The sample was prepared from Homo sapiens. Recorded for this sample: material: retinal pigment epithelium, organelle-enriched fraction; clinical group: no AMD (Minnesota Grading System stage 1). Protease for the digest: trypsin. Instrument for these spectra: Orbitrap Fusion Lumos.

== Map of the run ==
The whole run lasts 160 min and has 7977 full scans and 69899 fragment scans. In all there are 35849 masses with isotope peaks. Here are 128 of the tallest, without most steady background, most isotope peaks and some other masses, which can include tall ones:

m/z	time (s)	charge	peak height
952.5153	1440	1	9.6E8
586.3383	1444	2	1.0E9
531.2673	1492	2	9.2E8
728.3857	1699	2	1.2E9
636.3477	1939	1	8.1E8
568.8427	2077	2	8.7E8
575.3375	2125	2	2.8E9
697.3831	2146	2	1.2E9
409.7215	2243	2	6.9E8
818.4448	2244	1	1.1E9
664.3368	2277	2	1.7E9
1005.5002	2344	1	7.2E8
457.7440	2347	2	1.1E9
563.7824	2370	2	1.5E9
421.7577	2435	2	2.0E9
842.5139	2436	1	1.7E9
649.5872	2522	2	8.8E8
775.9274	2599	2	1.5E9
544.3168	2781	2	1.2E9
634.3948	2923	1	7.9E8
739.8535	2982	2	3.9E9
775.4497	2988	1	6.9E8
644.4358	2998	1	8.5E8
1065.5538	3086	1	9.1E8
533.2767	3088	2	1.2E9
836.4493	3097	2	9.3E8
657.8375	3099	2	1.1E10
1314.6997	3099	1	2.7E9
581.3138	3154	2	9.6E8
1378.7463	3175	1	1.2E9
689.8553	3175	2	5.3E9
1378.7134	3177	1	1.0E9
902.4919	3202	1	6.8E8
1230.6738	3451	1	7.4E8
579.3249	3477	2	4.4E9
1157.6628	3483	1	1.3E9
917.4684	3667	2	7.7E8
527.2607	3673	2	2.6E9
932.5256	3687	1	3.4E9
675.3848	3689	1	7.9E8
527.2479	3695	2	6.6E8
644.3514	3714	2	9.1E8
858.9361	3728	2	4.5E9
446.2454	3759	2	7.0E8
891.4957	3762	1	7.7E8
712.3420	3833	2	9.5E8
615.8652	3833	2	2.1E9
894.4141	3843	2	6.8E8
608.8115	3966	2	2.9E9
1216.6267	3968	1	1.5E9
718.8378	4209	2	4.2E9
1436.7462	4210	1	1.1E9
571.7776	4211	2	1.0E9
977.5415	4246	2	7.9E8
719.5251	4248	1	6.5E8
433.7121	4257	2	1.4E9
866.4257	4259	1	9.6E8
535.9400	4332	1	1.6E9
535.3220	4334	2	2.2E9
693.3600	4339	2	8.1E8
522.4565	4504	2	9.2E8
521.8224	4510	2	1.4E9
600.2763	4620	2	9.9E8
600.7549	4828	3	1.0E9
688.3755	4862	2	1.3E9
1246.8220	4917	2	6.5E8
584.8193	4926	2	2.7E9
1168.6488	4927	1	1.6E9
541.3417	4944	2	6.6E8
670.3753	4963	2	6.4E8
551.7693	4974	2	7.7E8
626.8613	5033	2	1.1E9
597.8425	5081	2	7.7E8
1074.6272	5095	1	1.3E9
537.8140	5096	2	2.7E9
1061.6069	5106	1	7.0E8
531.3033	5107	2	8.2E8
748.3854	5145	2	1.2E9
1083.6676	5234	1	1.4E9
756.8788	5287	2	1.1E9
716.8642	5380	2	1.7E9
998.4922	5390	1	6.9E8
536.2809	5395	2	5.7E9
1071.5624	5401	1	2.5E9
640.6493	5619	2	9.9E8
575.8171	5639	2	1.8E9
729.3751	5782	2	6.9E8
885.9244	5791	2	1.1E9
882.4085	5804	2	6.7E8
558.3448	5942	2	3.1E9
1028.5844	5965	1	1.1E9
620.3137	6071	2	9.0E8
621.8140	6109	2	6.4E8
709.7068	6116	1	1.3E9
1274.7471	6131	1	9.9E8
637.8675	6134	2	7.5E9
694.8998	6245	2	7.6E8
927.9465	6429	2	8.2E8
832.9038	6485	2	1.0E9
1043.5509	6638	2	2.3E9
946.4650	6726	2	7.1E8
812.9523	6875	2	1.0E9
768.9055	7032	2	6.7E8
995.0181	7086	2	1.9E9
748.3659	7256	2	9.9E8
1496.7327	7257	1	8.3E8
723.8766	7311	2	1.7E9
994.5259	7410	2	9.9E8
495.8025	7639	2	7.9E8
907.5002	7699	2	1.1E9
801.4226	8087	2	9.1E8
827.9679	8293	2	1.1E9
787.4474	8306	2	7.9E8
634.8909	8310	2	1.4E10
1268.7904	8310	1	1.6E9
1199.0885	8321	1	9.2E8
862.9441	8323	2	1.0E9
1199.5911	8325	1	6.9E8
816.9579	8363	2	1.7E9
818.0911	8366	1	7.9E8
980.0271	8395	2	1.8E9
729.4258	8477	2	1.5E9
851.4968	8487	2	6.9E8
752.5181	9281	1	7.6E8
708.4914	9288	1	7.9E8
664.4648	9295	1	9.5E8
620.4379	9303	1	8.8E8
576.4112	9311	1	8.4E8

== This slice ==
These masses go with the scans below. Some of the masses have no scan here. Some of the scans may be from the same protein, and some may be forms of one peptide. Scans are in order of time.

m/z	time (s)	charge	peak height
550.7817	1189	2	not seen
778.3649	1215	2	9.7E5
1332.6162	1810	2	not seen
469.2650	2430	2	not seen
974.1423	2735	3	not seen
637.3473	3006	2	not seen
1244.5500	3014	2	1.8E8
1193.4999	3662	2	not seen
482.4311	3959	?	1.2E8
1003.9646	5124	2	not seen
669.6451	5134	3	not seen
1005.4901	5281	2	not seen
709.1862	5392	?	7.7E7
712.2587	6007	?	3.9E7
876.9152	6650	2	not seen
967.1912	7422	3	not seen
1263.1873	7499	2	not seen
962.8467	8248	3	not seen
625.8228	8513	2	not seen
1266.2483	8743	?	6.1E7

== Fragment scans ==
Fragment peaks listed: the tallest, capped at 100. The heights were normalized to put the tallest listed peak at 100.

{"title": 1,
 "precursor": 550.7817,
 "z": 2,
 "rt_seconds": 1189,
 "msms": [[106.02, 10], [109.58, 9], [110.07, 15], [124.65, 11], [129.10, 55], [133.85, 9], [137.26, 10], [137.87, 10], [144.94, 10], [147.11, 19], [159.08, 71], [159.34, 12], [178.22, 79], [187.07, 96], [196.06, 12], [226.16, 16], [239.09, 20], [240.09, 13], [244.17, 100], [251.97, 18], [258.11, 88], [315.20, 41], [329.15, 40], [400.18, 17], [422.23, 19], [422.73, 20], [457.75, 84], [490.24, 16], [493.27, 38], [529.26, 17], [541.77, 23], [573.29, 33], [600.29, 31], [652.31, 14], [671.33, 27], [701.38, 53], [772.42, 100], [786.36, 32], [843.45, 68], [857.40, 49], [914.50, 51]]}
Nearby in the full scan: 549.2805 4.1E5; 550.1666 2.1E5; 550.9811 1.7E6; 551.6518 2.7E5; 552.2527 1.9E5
Ranked matches:
* DAAAAKEEAPK: 99%
Peak identities:
244.17 y2
772.42 y7
187.07 b2
258.11 b3
457.75 y9^2
159.08 a2
843.45 y8
129.10 y1-H2O
701.38 y6
914.50 y9
857.40 b9
315.20 y3
329.15 b4
493.27 y10^2
573.29 y5
786.36 b8
541.77 prec-H2O^2
422.73 y8^2 isotope
422.23 y8^2
147.11 y1
400.18 b5
226.16 y2-H2O
240.09 b3-H2O

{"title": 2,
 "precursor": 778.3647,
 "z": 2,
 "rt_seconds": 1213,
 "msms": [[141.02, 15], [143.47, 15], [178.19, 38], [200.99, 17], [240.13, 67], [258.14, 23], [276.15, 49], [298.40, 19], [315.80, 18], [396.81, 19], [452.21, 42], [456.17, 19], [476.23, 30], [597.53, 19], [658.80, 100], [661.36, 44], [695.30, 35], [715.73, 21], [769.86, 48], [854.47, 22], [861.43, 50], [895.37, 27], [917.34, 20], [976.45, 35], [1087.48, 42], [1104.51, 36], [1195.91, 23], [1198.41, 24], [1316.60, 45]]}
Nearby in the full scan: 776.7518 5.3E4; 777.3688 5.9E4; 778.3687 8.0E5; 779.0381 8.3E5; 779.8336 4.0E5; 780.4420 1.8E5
Ranked matches:
* (pyro)-EKPDQDAEGKAEEK: 75%
Peak identities:
658.80 y12^2
240.13 b2
861.43 y8
276.15 y2
769.86 prec-NH3^2
1316.60 y12
661.36 y6
452.21 b4
1087.48 y10-NH3
1104.51 y10
695.30 b6
976.45 y9
476.23 y4
895.37 b8
258.14 y2-H2O
456.17 int PDQD

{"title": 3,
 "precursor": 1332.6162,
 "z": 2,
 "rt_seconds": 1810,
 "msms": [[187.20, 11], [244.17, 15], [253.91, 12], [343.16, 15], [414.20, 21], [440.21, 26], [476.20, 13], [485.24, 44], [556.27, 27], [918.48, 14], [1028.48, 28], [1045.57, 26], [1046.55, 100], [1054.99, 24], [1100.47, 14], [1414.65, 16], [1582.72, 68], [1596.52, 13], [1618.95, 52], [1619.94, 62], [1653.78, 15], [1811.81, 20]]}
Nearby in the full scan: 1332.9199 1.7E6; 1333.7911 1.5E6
Ranked matches:
* AAEAAAAPAESAAPAAGEEPS(fo)KEEGEPK: 35%
Peak identities:
1582.72 y15
485.24 b6
1028.48 y9
556.27 b7
1054.99 y21^2
414.20 b5
1811.81 y18
1414.65 y13
244.17 y2
343.16 b4
1653.78 y16

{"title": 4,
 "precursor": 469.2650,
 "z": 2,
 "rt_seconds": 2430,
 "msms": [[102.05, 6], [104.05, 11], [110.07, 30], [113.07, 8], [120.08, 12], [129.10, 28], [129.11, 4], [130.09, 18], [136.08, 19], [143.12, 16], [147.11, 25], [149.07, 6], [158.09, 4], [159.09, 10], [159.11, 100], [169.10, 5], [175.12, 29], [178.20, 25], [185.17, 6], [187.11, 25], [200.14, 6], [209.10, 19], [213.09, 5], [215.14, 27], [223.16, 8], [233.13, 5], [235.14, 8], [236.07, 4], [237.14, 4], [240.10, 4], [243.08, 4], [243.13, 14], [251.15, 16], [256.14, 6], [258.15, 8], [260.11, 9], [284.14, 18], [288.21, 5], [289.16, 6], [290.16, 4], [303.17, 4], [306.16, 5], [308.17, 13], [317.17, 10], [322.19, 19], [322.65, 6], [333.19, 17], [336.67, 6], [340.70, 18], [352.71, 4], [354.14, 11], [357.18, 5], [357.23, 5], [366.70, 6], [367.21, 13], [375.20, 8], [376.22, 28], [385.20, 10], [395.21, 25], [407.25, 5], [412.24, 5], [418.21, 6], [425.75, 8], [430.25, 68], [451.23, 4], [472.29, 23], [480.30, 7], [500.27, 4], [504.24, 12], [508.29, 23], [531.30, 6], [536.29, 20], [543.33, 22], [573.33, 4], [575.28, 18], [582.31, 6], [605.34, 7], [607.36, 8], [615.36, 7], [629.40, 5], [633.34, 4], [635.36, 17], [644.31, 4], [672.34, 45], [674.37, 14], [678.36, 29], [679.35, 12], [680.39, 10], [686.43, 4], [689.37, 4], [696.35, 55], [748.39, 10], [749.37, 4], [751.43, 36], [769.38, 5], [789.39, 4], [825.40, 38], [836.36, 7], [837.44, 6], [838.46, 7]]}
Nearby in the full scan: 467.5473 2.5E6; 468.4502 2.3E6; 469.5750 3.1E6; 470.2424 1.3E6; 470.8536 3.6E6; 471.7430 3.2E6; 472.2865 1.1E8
Ranked matches:
* SVAHLPWK: 99%
Peak identities:
159.11 a2
430.25 y3
751.43 y6
110.07 imm H
129.10 y1-H2O
376.22 y6^2
187.11 b2
147.11 y1
395.21 b4
508.29 b5
543.33 y4
322.19 int AHL
130.09 y1-NH3
340.70 y5^2
333.19 y2
367.21 a4
159.09 imm W
680.39 y5
425.75 y7^2
258.15 b3
605.34 b6
480.30 a5
169.10 b2-H2O
303.17 b6^2
Likely also present: GIHVEVPPAEAER/3 at m/z 468.58, with y1 175.12, b3 308.17, y3 375.20, b4 407.25, y4 504.24, b5 536.29, y5 575.28, b6 635.36, y6 672.34, y7 769.38

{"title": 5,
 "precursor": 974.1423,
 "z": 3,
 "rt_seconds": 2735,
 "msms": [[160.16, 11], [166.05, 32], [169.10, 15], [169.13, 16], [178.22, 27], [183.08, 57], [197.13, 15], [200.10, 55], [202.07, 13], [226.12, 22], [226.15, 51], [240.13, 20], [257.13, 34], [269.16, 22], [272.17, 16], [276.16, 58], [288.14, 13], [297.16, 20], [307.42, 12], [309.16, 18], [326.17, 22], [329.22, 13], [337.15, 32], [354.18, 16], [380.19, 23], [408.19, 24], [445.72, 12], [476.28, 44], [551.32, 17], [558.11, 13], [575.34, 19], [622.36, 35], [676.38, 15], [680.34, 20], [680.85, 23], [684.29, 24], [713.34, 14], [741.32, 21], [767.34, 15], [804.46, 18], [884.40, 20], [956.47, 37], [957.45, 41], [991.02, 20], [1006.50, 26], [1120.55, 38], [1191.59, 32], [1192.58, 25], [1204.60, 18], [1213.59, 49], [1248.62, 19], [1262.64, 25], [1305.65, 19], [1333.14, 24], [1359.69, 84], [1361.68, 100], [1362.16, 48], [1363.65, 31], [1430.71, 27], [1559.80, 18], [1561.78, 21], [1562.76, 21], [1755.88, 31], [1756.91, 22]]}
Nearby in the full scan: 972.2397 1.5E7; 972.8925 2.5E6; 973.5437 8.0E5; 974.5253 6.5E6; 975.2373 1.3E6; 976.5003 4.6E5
Ranked matches:
* AQGPAAS(fo)AEEPKPVEAPAANSDQTVTVKE: 90%
Peak identities:
1361.68 b14
1359.69 y13
276.16 y2
183.08 b2-NH3
200.10 b2
226.15 int PK
476.28 y4
1120.55 y10
622.36 int PKPVEA
257.13 b3
1191.59 y11
337.15 b4-NH3
1755.88 y17
1430.71 y14
1006.50 y9
1262.64 y12
408.19 b5-NH3
680.85 y13^2 isotope
326.17 int PVE
226.12 int GPA
297.16 int GPAA
240.13 int PAA
680.34 y13^2
991.02 y19^2
1248.62 y24^2
575.34 y5
1204.60 y23-NH3^2
804.46 y7
551.32 int PKPVE
354.18 b4
169.13 int PV-CO
169.10 int PA
676.38 y6
197.13 int PV

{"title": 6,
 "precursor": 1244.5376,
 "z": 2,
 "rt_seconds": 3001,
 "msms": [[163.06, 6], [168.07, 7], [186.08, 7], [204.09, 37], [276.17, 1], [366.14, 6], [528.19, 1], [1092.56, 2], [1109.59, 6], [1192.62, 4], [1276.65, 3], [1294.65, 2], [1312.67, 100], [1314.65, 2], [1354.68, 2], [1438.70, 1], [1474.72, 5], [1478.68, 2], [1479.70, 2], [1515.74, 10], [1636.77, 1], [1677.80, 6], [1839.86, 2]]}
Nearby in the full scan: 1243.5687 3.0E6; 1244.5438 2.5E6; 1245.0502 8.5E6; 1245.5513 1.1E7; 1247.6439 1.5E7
Ranked matches: unknown

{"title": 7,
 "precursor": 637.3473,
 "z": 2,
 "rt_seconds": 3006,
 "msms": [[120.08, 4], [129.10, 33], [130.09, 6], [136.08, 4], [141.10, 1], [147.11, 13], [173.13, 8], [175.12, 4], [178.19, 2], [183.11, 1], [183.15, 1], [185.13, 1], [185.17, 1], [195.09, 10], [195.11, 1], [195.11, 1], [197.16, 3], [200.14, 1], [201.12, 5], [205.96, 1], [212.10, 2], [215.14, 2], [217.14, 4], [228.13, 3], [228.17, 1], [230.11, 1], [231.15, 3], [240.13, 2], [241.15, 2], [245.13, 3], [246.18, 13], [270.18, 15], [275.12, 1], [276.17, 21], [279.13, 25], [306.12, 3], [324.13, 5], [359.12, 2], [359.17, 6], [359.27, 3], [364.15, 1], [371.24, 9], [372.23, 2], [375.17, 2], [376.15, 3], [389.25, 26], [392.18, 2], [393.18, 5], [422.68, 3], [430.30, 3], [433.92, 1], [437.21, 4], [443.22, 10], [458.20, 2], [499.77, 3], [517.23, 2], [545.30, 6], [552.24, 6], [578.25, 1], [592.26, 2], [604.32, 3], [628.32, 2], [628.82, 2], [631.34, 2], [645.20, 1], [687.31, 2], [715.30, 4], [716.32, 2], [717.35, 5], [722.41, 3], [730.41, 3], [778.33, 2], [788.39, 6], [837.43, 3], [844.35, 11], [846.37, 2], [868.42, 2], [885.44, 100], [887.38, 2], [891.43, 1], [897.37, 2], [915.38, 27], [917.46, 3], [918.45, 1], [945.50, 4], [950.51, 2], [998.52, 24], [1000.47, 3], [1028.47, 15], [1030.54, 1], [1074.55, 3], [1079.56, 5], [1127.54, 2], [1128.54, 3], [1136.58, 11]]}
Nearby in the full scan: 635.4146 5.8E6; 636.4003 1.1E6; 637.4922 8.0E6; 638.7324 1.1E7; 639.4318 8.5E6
Ranked matches:
* FKLPAGDLQER: 99%
Peak identities:
885.44 y8
389.25 b3
998.52 y9
276.17 b2
443.22 y8^2
371.24 b3-H2O
545.30 y4
788.39 y7
717.35 y6
175.12 y1
120.08 imm F
499.77 y9^2
Likely also present: HGEIDYEAIVK/2 at m/z 637.32, with y1 147.11, b2 195.09, y2 246.18, b3 324.13, y3 359.27, y4 430.30, b4 437.21, b5 552.24, b6 715.30, y6 722.41, y7 837.43, b7 844.35, b8 915.38, y8 950.51, b9 1028.47, y9 1079.56, b10 1127.54, y10 1136.58

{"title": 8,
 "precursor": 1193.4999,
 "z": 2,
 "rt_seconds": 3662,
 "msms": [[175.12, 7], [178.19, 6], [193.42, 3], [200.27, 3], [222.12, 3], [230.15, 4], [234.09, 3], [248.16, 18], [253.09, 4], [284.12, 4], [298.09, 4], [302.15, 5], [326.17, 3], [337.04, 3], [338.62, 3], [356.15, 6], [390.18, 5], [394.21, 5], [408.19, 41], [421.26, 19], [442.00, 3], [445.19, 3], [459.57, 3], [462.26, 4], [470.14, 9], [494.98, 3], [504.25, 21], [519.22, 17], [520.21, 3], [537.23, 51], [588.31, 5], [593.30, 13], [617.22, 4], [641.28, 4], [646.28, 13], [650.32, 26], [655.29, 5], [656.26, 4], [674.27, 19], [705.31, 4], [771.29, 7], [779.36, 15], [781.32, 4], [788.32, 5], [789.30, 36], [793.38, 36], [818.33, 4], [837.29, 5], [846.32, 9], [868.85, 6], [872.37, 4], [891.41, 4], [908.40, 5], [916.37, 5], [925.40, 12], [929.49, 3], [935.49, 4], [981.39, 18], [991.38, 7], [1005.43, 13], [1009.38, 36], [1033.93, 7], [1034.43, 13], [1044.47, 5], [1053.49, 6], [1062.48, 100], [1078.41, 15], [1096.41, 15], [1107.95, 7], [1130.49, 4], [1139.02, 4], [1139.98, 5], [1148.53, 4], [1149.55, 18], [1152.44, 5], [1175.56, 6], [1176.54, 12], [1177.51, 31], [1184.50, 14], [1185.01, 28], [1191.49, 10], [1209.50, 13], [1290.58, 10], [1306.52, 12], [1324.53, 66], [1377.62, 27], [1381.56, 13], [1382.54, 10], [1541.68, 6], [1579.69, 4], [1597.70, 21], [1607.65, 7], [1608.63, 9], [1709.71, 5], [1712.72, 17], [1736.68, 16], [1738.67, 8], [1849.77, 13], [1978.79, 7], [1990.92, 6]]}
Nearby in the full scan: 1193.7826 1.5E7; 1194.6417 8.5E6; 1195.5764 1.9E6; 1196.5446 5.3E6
Ranked matches:
* ATFGC(cam)HDGYSLDGPEEIEC(cam)TK: 99%
Peak identities:
1062.48 y9
1324.53 b12
537.23 y4
408.19 y3
789.30 b7
1009.38 b9
1177.51 y10
1185.01 prec-H2O^2 isotope
1377.62 y12
650.32 y5
1597.70 y14
674.27 b6
981.39 a9
248.16 y2
1712.72 y15
519.22 y4-H2O
1736.68 b16
1096.41 b10
779.36 y6
1078.41 b10-H2O
1184.50 prec-H2O^2
1209.50 b11
1381.56 b13
1034.43 y18^2 isotope
1849.77 b17
646.28 a6
1306.52 b12-H2O
925.40 b17^2
1191.49 b11-H2O
1290.58 y11
470.14 int GC(cam)HD
846.32 b8
1978.79 b18
991.38 b9-H2O
771.29 b7-H2O
1607.65 b15
1033.93 y18^2
356.15 int PEE
868.85 b16^2
390.18 y3-H2O
302.15 b3-H2O
1044.47 y9-H2O
916.37 b17-H2O^2
908.40 y7
298.09 int C(cam)H
1579.69 y14-H2O
230.15 y2-H2O
656.26 b6-H2O
818.33 a8
253.09 int HD
284.12 int GPE
520.21 y4-NH3

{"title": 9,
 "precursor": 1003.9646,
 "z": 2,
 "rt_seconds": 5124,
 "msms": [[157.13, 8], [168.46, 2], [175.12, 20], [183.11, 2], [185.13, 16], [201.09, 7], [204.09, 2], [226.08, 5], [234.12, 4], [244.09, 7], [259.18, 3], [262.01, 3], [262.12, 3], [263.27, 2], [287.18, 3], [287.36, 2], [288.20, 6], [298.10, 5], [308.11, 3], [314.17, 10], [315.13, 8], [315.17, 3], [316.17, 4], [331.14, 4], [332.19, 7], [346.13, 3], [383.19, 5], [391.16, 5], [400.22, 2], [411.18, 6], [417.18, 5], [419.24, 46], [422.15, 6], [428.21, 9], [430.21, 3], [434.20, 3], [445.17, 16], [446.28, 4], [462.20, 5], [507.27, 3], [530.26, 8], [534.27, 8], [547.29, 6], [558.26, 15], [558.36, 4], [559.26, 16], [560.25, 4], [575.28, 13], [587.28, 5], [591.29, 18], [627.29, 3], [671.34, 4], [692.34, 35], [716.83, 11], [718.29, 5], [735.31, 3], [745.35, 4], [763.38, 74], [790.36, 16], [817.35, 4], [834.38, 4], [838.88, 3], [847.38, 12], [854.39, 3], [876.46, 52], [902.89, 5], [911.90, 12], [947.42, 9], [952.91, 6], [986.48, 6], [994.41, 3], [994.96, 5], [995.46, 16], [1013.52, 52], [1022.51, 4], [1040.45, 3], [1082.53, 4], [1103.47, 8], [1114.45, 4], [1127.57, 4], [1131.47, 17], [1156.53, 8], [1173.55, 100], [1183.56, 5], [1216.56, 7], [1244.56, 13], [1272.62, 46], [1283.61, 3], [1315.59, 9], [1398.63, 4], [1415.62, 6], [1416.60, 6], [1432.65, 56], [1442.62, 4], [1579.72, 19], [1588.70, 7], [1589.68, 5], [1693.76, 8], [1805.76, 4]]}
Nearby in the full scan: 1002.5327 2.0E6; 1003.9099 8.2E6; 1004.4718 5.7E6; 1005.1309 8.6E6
Ranked matches:
* LAENFC(cam)VC(cam)HLATGDMLR: 99%
Peak identities:
1173.55 y10
763.38 y7
1432.65 y12
1013.52 y9
876.46 y8
1272.62 y11
419.24 y3
692.34 y6
175.12 y1
1579.72 y13
591.29 y5
1131.47 b9
790.36 y13^2
185.13 b2
558.26 b5-NH3
575.28 b5
1244.56 b10
911.90 y15^2
847.38 y14^2
716.83 y12^2
314.17 b3
1315.59 b11
428.21 b4
947.42 y16^2
1156.53 y10-NH3
1103.47 a9
157.13 a2
1693.76 y14
534.27 y4
315.13 int AEN
1588.70 b14
1216.56 a10
201.09 int AE
244.09 int EN
422.15 int NFC(cam)
288.20 y2
547.29 a5
1415.62 y12-NH3
411.18 b4-NH3
391.16 int ENF
298.10 int C(cam)H
587.28 y10^2
462.20 int AENF
902.89 y15-H2O^2
417.18 int GDML
226.08 int EN-H2O
718.29 b6-NH3
994.96 prec-H2O^2
834.38 b7
817.35 b7-NH3
234.12 int NF-CO
1398.63 b12-H2O
1114.45 b9-NH3
1805.76 y15-NH3
308.11 int FC(cam)
994.41 b8
735.31 b6
838.88 y14-NH3^2
507.27 y9^2
262.12 int NF

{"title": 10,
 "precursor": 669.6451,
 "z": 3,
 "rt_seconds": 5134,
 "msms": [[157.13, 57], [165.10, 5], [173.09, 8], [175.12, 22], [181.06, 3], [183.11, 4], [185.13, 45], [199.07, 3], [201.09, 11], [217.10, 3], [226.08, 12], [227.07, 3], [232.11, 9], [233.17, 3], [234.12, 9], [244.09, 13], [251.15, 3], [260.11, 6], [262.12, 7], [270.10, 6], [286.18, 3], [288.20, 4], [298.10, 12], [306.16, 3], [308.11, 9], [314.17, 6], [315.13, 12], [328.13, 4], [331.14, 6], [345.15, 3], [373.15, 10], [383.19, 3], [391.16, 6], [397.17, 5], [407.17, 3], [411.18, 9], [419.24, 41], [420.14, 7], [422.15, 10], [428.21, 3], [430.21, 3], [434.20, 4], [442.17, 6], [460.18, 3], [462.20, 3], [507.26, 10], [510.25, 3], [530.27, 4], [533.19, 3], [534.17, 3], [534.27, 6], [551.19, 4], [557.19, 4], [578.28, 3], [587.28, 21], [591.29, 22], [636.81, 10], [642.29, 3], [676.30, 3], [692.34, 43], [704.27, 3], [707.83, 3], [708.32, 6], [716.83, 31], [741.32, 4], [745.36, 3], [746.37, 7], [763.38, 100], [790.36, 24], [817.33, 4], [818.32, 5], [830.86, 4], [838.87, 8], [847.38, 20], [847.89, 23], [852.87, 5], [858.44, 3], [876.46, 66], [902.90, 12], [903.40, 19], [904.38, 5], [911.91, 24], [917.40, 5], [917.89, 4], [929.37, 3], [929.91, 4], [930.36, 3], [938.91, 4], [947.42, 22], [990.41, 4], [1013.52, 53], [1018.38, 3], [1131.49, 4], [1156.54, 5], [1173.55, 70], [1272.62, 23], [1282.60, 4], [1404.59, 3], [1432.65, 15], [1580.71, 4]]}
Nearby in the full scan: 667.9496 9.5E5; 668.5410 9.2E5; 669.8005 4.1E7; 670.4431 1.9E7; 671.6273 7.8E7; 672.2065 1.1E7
The same neutral mass as scan 9, at another charge and at about the same time. The peaks in common include scan 9's y10^2, y11, y12, y12^2, y13^2, y14^2, y15^2 and y16^2.
Ranked matches:
* LAENFC(cam)VC(cam)HLATGDMLR: 99%
Peak identities:
763.38 y7
1173.55 y10
876.46 y8
157.13 a2
1013.52 y9
185.13 b2
692.34 y6
419.24 y3
716.83 y12^2
911.91 y15^2
790.36 y13^2
847.89 y14^2 isotope
1272.62 y11
947.42 y16^2
591.29 y5
175.12 y1
587.28 y10^2
847.38 y14^2
903.40 y15-NH3^2
1432.65 y12
244.09 int EN
315.13 int AEN
902.90 y15-H2O^2
298.10 int C(cam)H
226.08 int EN-H2O
201.09 int AE
373.15 int ENF-H2O
507.26 y9^2
636.81 y11^2
422.15 int NFC(cam)
234.12 int NF-CO
308.11 int FC(cam)
232.11 int C(cam)V-CO
411.18 b4-NH3
173.09 int AT
838.87 y14-NH3^2
262.12 int NF
420.14 int C(cam)VC(cam)
391.16 int ENF
534.27 y4
314.17 b3
260.11 int C(cam)V
270.10 int C(cam)H-CO
708.32 y12-NH3^2
397.17 int VC(cam)H
557.19 int C(cam)VC(cam)H
938.91 y16-NH3^2
551.19 int ENFC(cam)
288.20 y2
510.25 int VC(cam)HL
707.83 y12-H2O^2
428.21 b4
858.44 y8-H2O
251.15 int HL
745.36 y7-H2O
462.20 int AENF
578.28 y10-H2O^2
286.18 a3
407.17 int FC(cam)V

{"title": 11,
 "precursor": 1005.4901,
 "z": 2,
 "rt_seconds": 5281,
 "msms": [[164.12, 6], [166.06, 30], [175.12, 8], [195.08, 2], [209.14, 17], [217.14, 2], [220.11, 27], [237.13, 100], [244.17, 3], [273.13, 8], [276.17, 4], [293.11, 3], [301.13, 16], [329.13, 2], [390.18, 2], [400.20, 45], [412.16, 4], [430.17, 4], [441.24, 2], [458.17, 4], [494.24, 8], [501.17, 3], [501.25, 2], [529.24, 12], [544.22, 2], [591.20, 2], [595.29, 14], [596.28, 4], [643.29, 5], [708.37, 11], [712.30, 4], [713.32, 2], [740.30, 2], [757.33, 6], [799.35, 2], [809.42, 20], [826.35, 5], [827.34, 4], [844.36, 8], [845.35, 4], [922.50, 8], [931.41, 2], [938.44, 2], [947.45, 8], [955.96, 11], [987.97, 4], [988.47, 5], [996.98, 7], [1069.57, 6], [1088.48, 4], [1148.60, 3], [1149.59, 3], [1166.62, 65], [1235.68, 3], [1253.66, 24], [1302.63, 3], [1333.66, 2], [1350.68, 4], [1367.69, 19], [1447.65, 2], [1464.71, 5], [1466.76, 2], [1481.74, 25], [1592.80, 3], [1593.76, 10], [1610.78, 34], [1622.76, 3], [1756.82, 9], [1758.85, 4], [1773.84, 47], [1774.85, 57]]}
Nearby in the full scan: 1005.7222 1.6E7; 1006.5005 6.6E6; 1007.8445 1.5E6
Ranked matches:
* VHYENNSPFLTITSMTR: 99%
Peak identities:
237.13 b2
1166.62 y10
1774.85 y15 isotope
1773.84 y15
400.20 b3
1610.78 y14
1481.74 y13
1253.66 y11
809.42 y7
1367.69 y12
209.14 a2
301.13 int HY
595.29 y5
529.24 b4
955.96 y16^2
708.37 y6
1593.76 y14-NH3
1756.82 y15-NH3
175.12 y1
494.24 y4
922.50 y8
844.36 b7
947.45 y16-NH3^2
273.13 int HY-CO
996.98 prec-NH3^2
757.33 b6
1069.57 y9
643.29 b5
826.35 b7-H2O
1464.71 y13-NH3
412.16 int HYE-H2O
827.34 b7-NH3
276.17 y2
430.17 int HYE
1088.48 b9
1350.68 y12-NH3
1149.59 y10-NH3
1148.60 y10-H2O
293.11 int YE
740.30 b6-NH3
501.25 a4
544.22 int HYEN
390.18 y3-NH3

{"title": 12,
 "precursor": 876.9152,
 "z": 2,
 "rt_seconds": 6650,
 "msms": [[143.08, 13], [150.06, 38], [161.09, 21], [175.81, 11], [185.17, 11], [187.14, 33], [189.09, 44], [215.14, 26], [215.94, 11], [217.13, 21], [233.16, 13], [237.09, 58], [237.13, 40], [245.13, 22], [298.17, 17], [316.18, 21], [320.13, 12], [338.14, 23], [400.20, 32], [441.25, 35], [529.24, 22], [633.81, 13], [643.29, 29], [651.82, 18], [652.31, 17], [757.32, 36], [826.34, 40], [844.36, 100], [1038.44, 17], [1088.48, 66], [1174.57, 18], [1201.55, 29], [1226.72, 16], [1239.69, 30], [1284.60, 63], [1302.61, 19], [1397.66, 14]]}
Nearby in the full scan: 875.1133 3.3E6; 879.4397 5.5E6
Against scan 11, this peptide measures about 257.15 Da lighter. Shared peaks include that scan's b2, b3, b4, b5, b6, b7 and b9. Moved by the same mass: that scan's y4 to 237.09 (y2 here), y5 to 338.14 (y3 here).
Ranked matches:
* VHYENNSPFLTITSM: 99%
Peak identities:
844.36 b7
1088.48 b9
1284.60 b11-H2O
237.09 y2
189.09 int TS
826.34 b7-H2O
237.13 b2
150.06 y1
757.32 b6
187.14 int LT-CO
400.20 b3
643.29 b5
1201.55 b10
215.14 int LT
338.14 y3
529.24 b4
245.13 int PF
316.18 int TIT
161.09 int TS-CO
217.13 int PF-CO
1302.61 b11
651.82 b11^2
298.17 int TIT-H2O
320.13 y3-H2O

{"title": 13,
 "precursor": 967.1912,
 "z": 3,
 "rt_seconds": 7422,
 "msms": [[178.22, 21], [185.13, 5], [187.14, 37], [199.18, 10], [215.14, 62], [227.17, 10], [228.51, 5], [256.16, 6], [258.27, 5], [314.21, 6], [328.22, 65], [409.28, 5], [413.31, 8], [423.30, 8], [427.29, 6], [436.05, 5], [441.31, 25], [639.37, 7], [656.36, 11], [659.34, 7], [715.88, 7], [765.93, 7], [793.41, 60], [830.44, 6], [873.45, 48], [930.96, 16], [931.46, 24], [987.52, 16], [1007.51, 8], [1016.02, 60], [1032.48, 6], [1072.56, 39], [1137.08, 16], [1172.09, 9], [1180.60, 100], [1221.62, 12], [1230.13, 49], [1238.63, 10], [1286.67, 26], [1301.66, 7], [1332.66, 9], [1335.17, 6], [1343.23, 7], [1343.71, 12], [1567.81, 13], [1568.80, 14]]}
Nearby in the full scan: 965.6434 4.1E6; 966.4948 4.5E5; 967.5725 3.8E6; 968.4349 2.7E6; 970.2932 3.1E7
Ranked matches:
* TLLLVSELGLDSEVLPVRGDHPAAQNR: 99%
Peak identities:
1180.60 y22^2
328.22 b3
215.14 b2
1016.02 y19^2
793.41 y7
1230.13 y23^2
873.45 y16^2
1072.56 y20^2
187.14 a2
1286.67 y24^2
441.31 b4
931.46 y17^2 isotope
1137.08 y21^2
987.52 y18^2
930.96 y17^2
1221.62 y23-NH3^2
199.18 int LL-CO
227.17 int LL
1172.09 y22-NH3^2
423.30 b4-H2O
1007.51 y19-NH3^2
413.31 a4
659.34 y12^2
1343.23 y25^2
715.88 y13^2
409.28 int VLPV

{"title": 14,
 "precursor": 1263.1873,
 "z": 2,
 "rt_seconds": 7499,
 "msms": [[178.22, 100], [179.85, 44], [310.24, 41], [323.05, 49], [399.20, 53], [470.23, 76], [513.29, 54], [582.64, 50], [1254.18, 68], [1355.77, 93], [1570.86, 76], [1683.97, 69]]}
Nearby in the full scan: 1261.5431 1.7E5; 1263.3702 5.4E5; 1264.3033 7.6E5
Ranked matches:
* EGQELTALLNTPHIQALLLAHDK: 60%
Peak identities:
1355.77 y12
470.23 y4
1570.86 y14
1683.97 y15
1254.18 prec-H2O^2
399.20 y3

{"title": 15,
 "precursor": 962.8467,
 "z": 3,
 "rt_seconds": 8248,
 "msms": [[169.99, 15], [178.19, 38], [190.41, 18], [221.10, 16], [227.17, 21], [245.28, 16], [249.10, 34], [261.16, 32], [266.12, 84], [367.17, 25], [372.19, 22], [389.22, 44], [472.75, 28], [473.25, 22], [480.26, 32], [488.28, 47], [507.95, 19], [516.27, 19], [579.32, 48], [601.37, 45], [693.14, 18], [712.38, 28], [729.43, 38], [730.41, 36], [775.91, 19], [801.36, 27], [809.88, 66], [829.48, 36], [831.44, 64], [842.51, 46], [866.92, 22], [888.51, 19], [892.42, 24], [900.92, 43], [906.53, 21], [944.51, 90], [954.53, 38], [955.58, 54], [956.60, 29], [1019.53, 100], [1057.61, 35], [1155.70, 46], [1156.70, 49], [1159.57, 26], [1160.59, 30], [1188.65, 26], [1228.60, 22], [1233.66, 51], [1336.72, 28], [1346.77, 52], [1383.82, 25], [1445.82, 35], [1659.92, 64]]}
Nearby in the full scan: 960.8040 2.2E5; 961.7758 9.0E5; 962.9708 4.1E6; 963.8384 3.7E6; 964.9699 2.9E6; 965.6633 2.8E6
Ranked matches:
* HIQHTLVDSQSQEDISLLLQLVQNK: 95%
Peak identities:
944.51 b8
266.12 int QH
809.88 b14^2
955.58 y8
1156.70 y10 isotope
488.28 y4
842.51 y7
1155.70 y10
601.37 y5
389.22 y3
900.92 b16-H2O^2
729.43 y6
829.48 b7
730.41 b6
480.26 int IQHT
261.16 y2
472.75 b8^2
712.38 b6-H2O
801.36 b14-NH3^2
1159.57 b10
367.17 int QHT
1383.82 y12
372.19 y3-NH3
1228.60 b11-H2O
227.17 int LL
516.27 b4

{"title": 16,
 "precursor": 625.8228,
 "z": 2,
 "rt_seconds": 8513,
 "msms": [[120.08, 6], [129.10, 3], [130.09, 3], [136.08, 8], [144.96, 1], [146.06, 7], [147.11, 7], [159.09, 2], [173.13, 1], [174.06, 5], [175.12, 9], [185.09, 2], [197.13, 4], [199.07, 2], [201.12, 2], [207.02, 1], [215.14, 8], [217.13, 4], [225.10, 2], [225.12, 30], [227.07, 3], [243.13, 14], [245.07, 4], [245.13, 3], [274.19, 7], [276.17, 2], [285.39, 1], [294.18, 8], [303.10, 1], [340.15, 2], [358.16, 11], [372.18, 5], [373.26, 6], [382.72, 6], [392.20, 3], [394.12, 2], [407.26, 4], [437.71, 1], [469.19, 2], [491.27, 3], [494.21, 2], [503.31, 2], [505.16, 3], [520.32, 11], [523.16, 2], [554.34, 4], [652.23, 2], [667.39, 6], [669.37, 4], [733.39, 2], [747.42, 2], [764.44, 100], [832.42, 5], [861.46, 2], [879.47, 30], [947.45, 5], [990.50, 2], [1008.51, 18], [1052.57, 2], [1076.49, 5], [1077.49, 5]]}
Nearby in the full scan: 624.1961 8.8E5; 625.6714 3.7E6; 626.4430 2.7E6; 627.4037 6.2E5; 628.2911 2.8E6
Ranked matches:
* (ac)-SLEDPFFVVR: 99%
Peak identities:
764.44 y6
879.47 y7
225.12 b2-H2O
1008.51 y8
243.13 b2
520.32 y4
358.16 int LED
175.12 y1
215.14 a2
274.19 y2
373.26 y3
382.72 y6^2
120.08 imm F
667.39 y5
372.18 b3
245.07 int ED
217.13 int PF-CO
392.20 int PFF
245.13 int PF
227.07 int ED-H2O
491.27 int PFFV
747.42 y6-NH3
990.50 y8-H2O
861.46 y7-H2O
469.19 b4-H2O
340.15 int LED-H2O

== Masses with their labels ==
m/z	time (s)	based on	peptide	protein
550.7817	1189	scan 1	DAAAAKEEAPK	BASP1
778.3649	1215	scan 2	(pyro)-EKPDQDAEGKAEEK (uncertain)	BASP1, if the peptide is right
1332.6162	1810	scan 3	AAEAAAAPAESAAPAAGEEPS(fo)KEEGEPK (only a guess)	BASP1, if the peptide is right
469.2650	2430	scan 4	SVAHLPWK	CLPTM1L
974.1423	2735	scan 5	AQGPAAS(fo)AEEPKPVEAPAANSDQTVTVKE	BASP1
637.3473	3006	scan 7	FKLPAGDLQER	STX10
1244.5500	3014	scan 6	unknown	-
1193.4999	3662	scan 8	ATFGC(cam)HDGYSLDGPEEIEC(cam)TK	APOH
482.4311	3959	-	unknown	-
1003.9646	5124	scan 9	LAENFC(cam)VC(cam)HLATGDMLR	AK2
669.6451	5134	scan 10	LAENFC(cam)VC(cam)HLATGDMLR	AK2
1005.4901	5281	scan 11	VHYENNSPFLTITSMTR	RPN1
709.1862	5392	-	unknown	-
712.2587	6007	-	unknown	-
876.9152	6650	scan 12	VHYENNSPFLTITSM	RPN1
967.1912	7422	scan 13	TLLLVSELGLDSEVLPVRGDHPAAQNR	PPOX
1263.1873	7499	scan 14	EGQELTALLNTPHIQALLLAHDK (uncertain)	PALS1, if the peptide is right
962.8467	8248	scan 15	HIQHTLVDSQSQEDISLLLQLVQNK	PALS1
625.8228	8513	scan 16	(ac)-SLEDPFFVVR	STX10
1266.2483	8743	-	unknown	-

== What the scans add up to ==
- Scans 1 and 5: 2 peptides of Brain acid soluble protein 1 (BASP1, P80723). These scans cover residues 74-84 and 199-227 of its 227 residues. Scans 2 and 3 may belong here too.
- Scans 7 and 16: 2 peptides of Syntaxin-10 (STX10, O60499). These scans cover residues 2-11 and 78-88 of its 249 residues.
- Scans 11 and 12: 2 peptides of Dolichyl-diphosphooligosaccharide--protein glycosyltransferase subunit 1 (RPN1, P04843). These scans cover residues 216-232 of its 607 residues.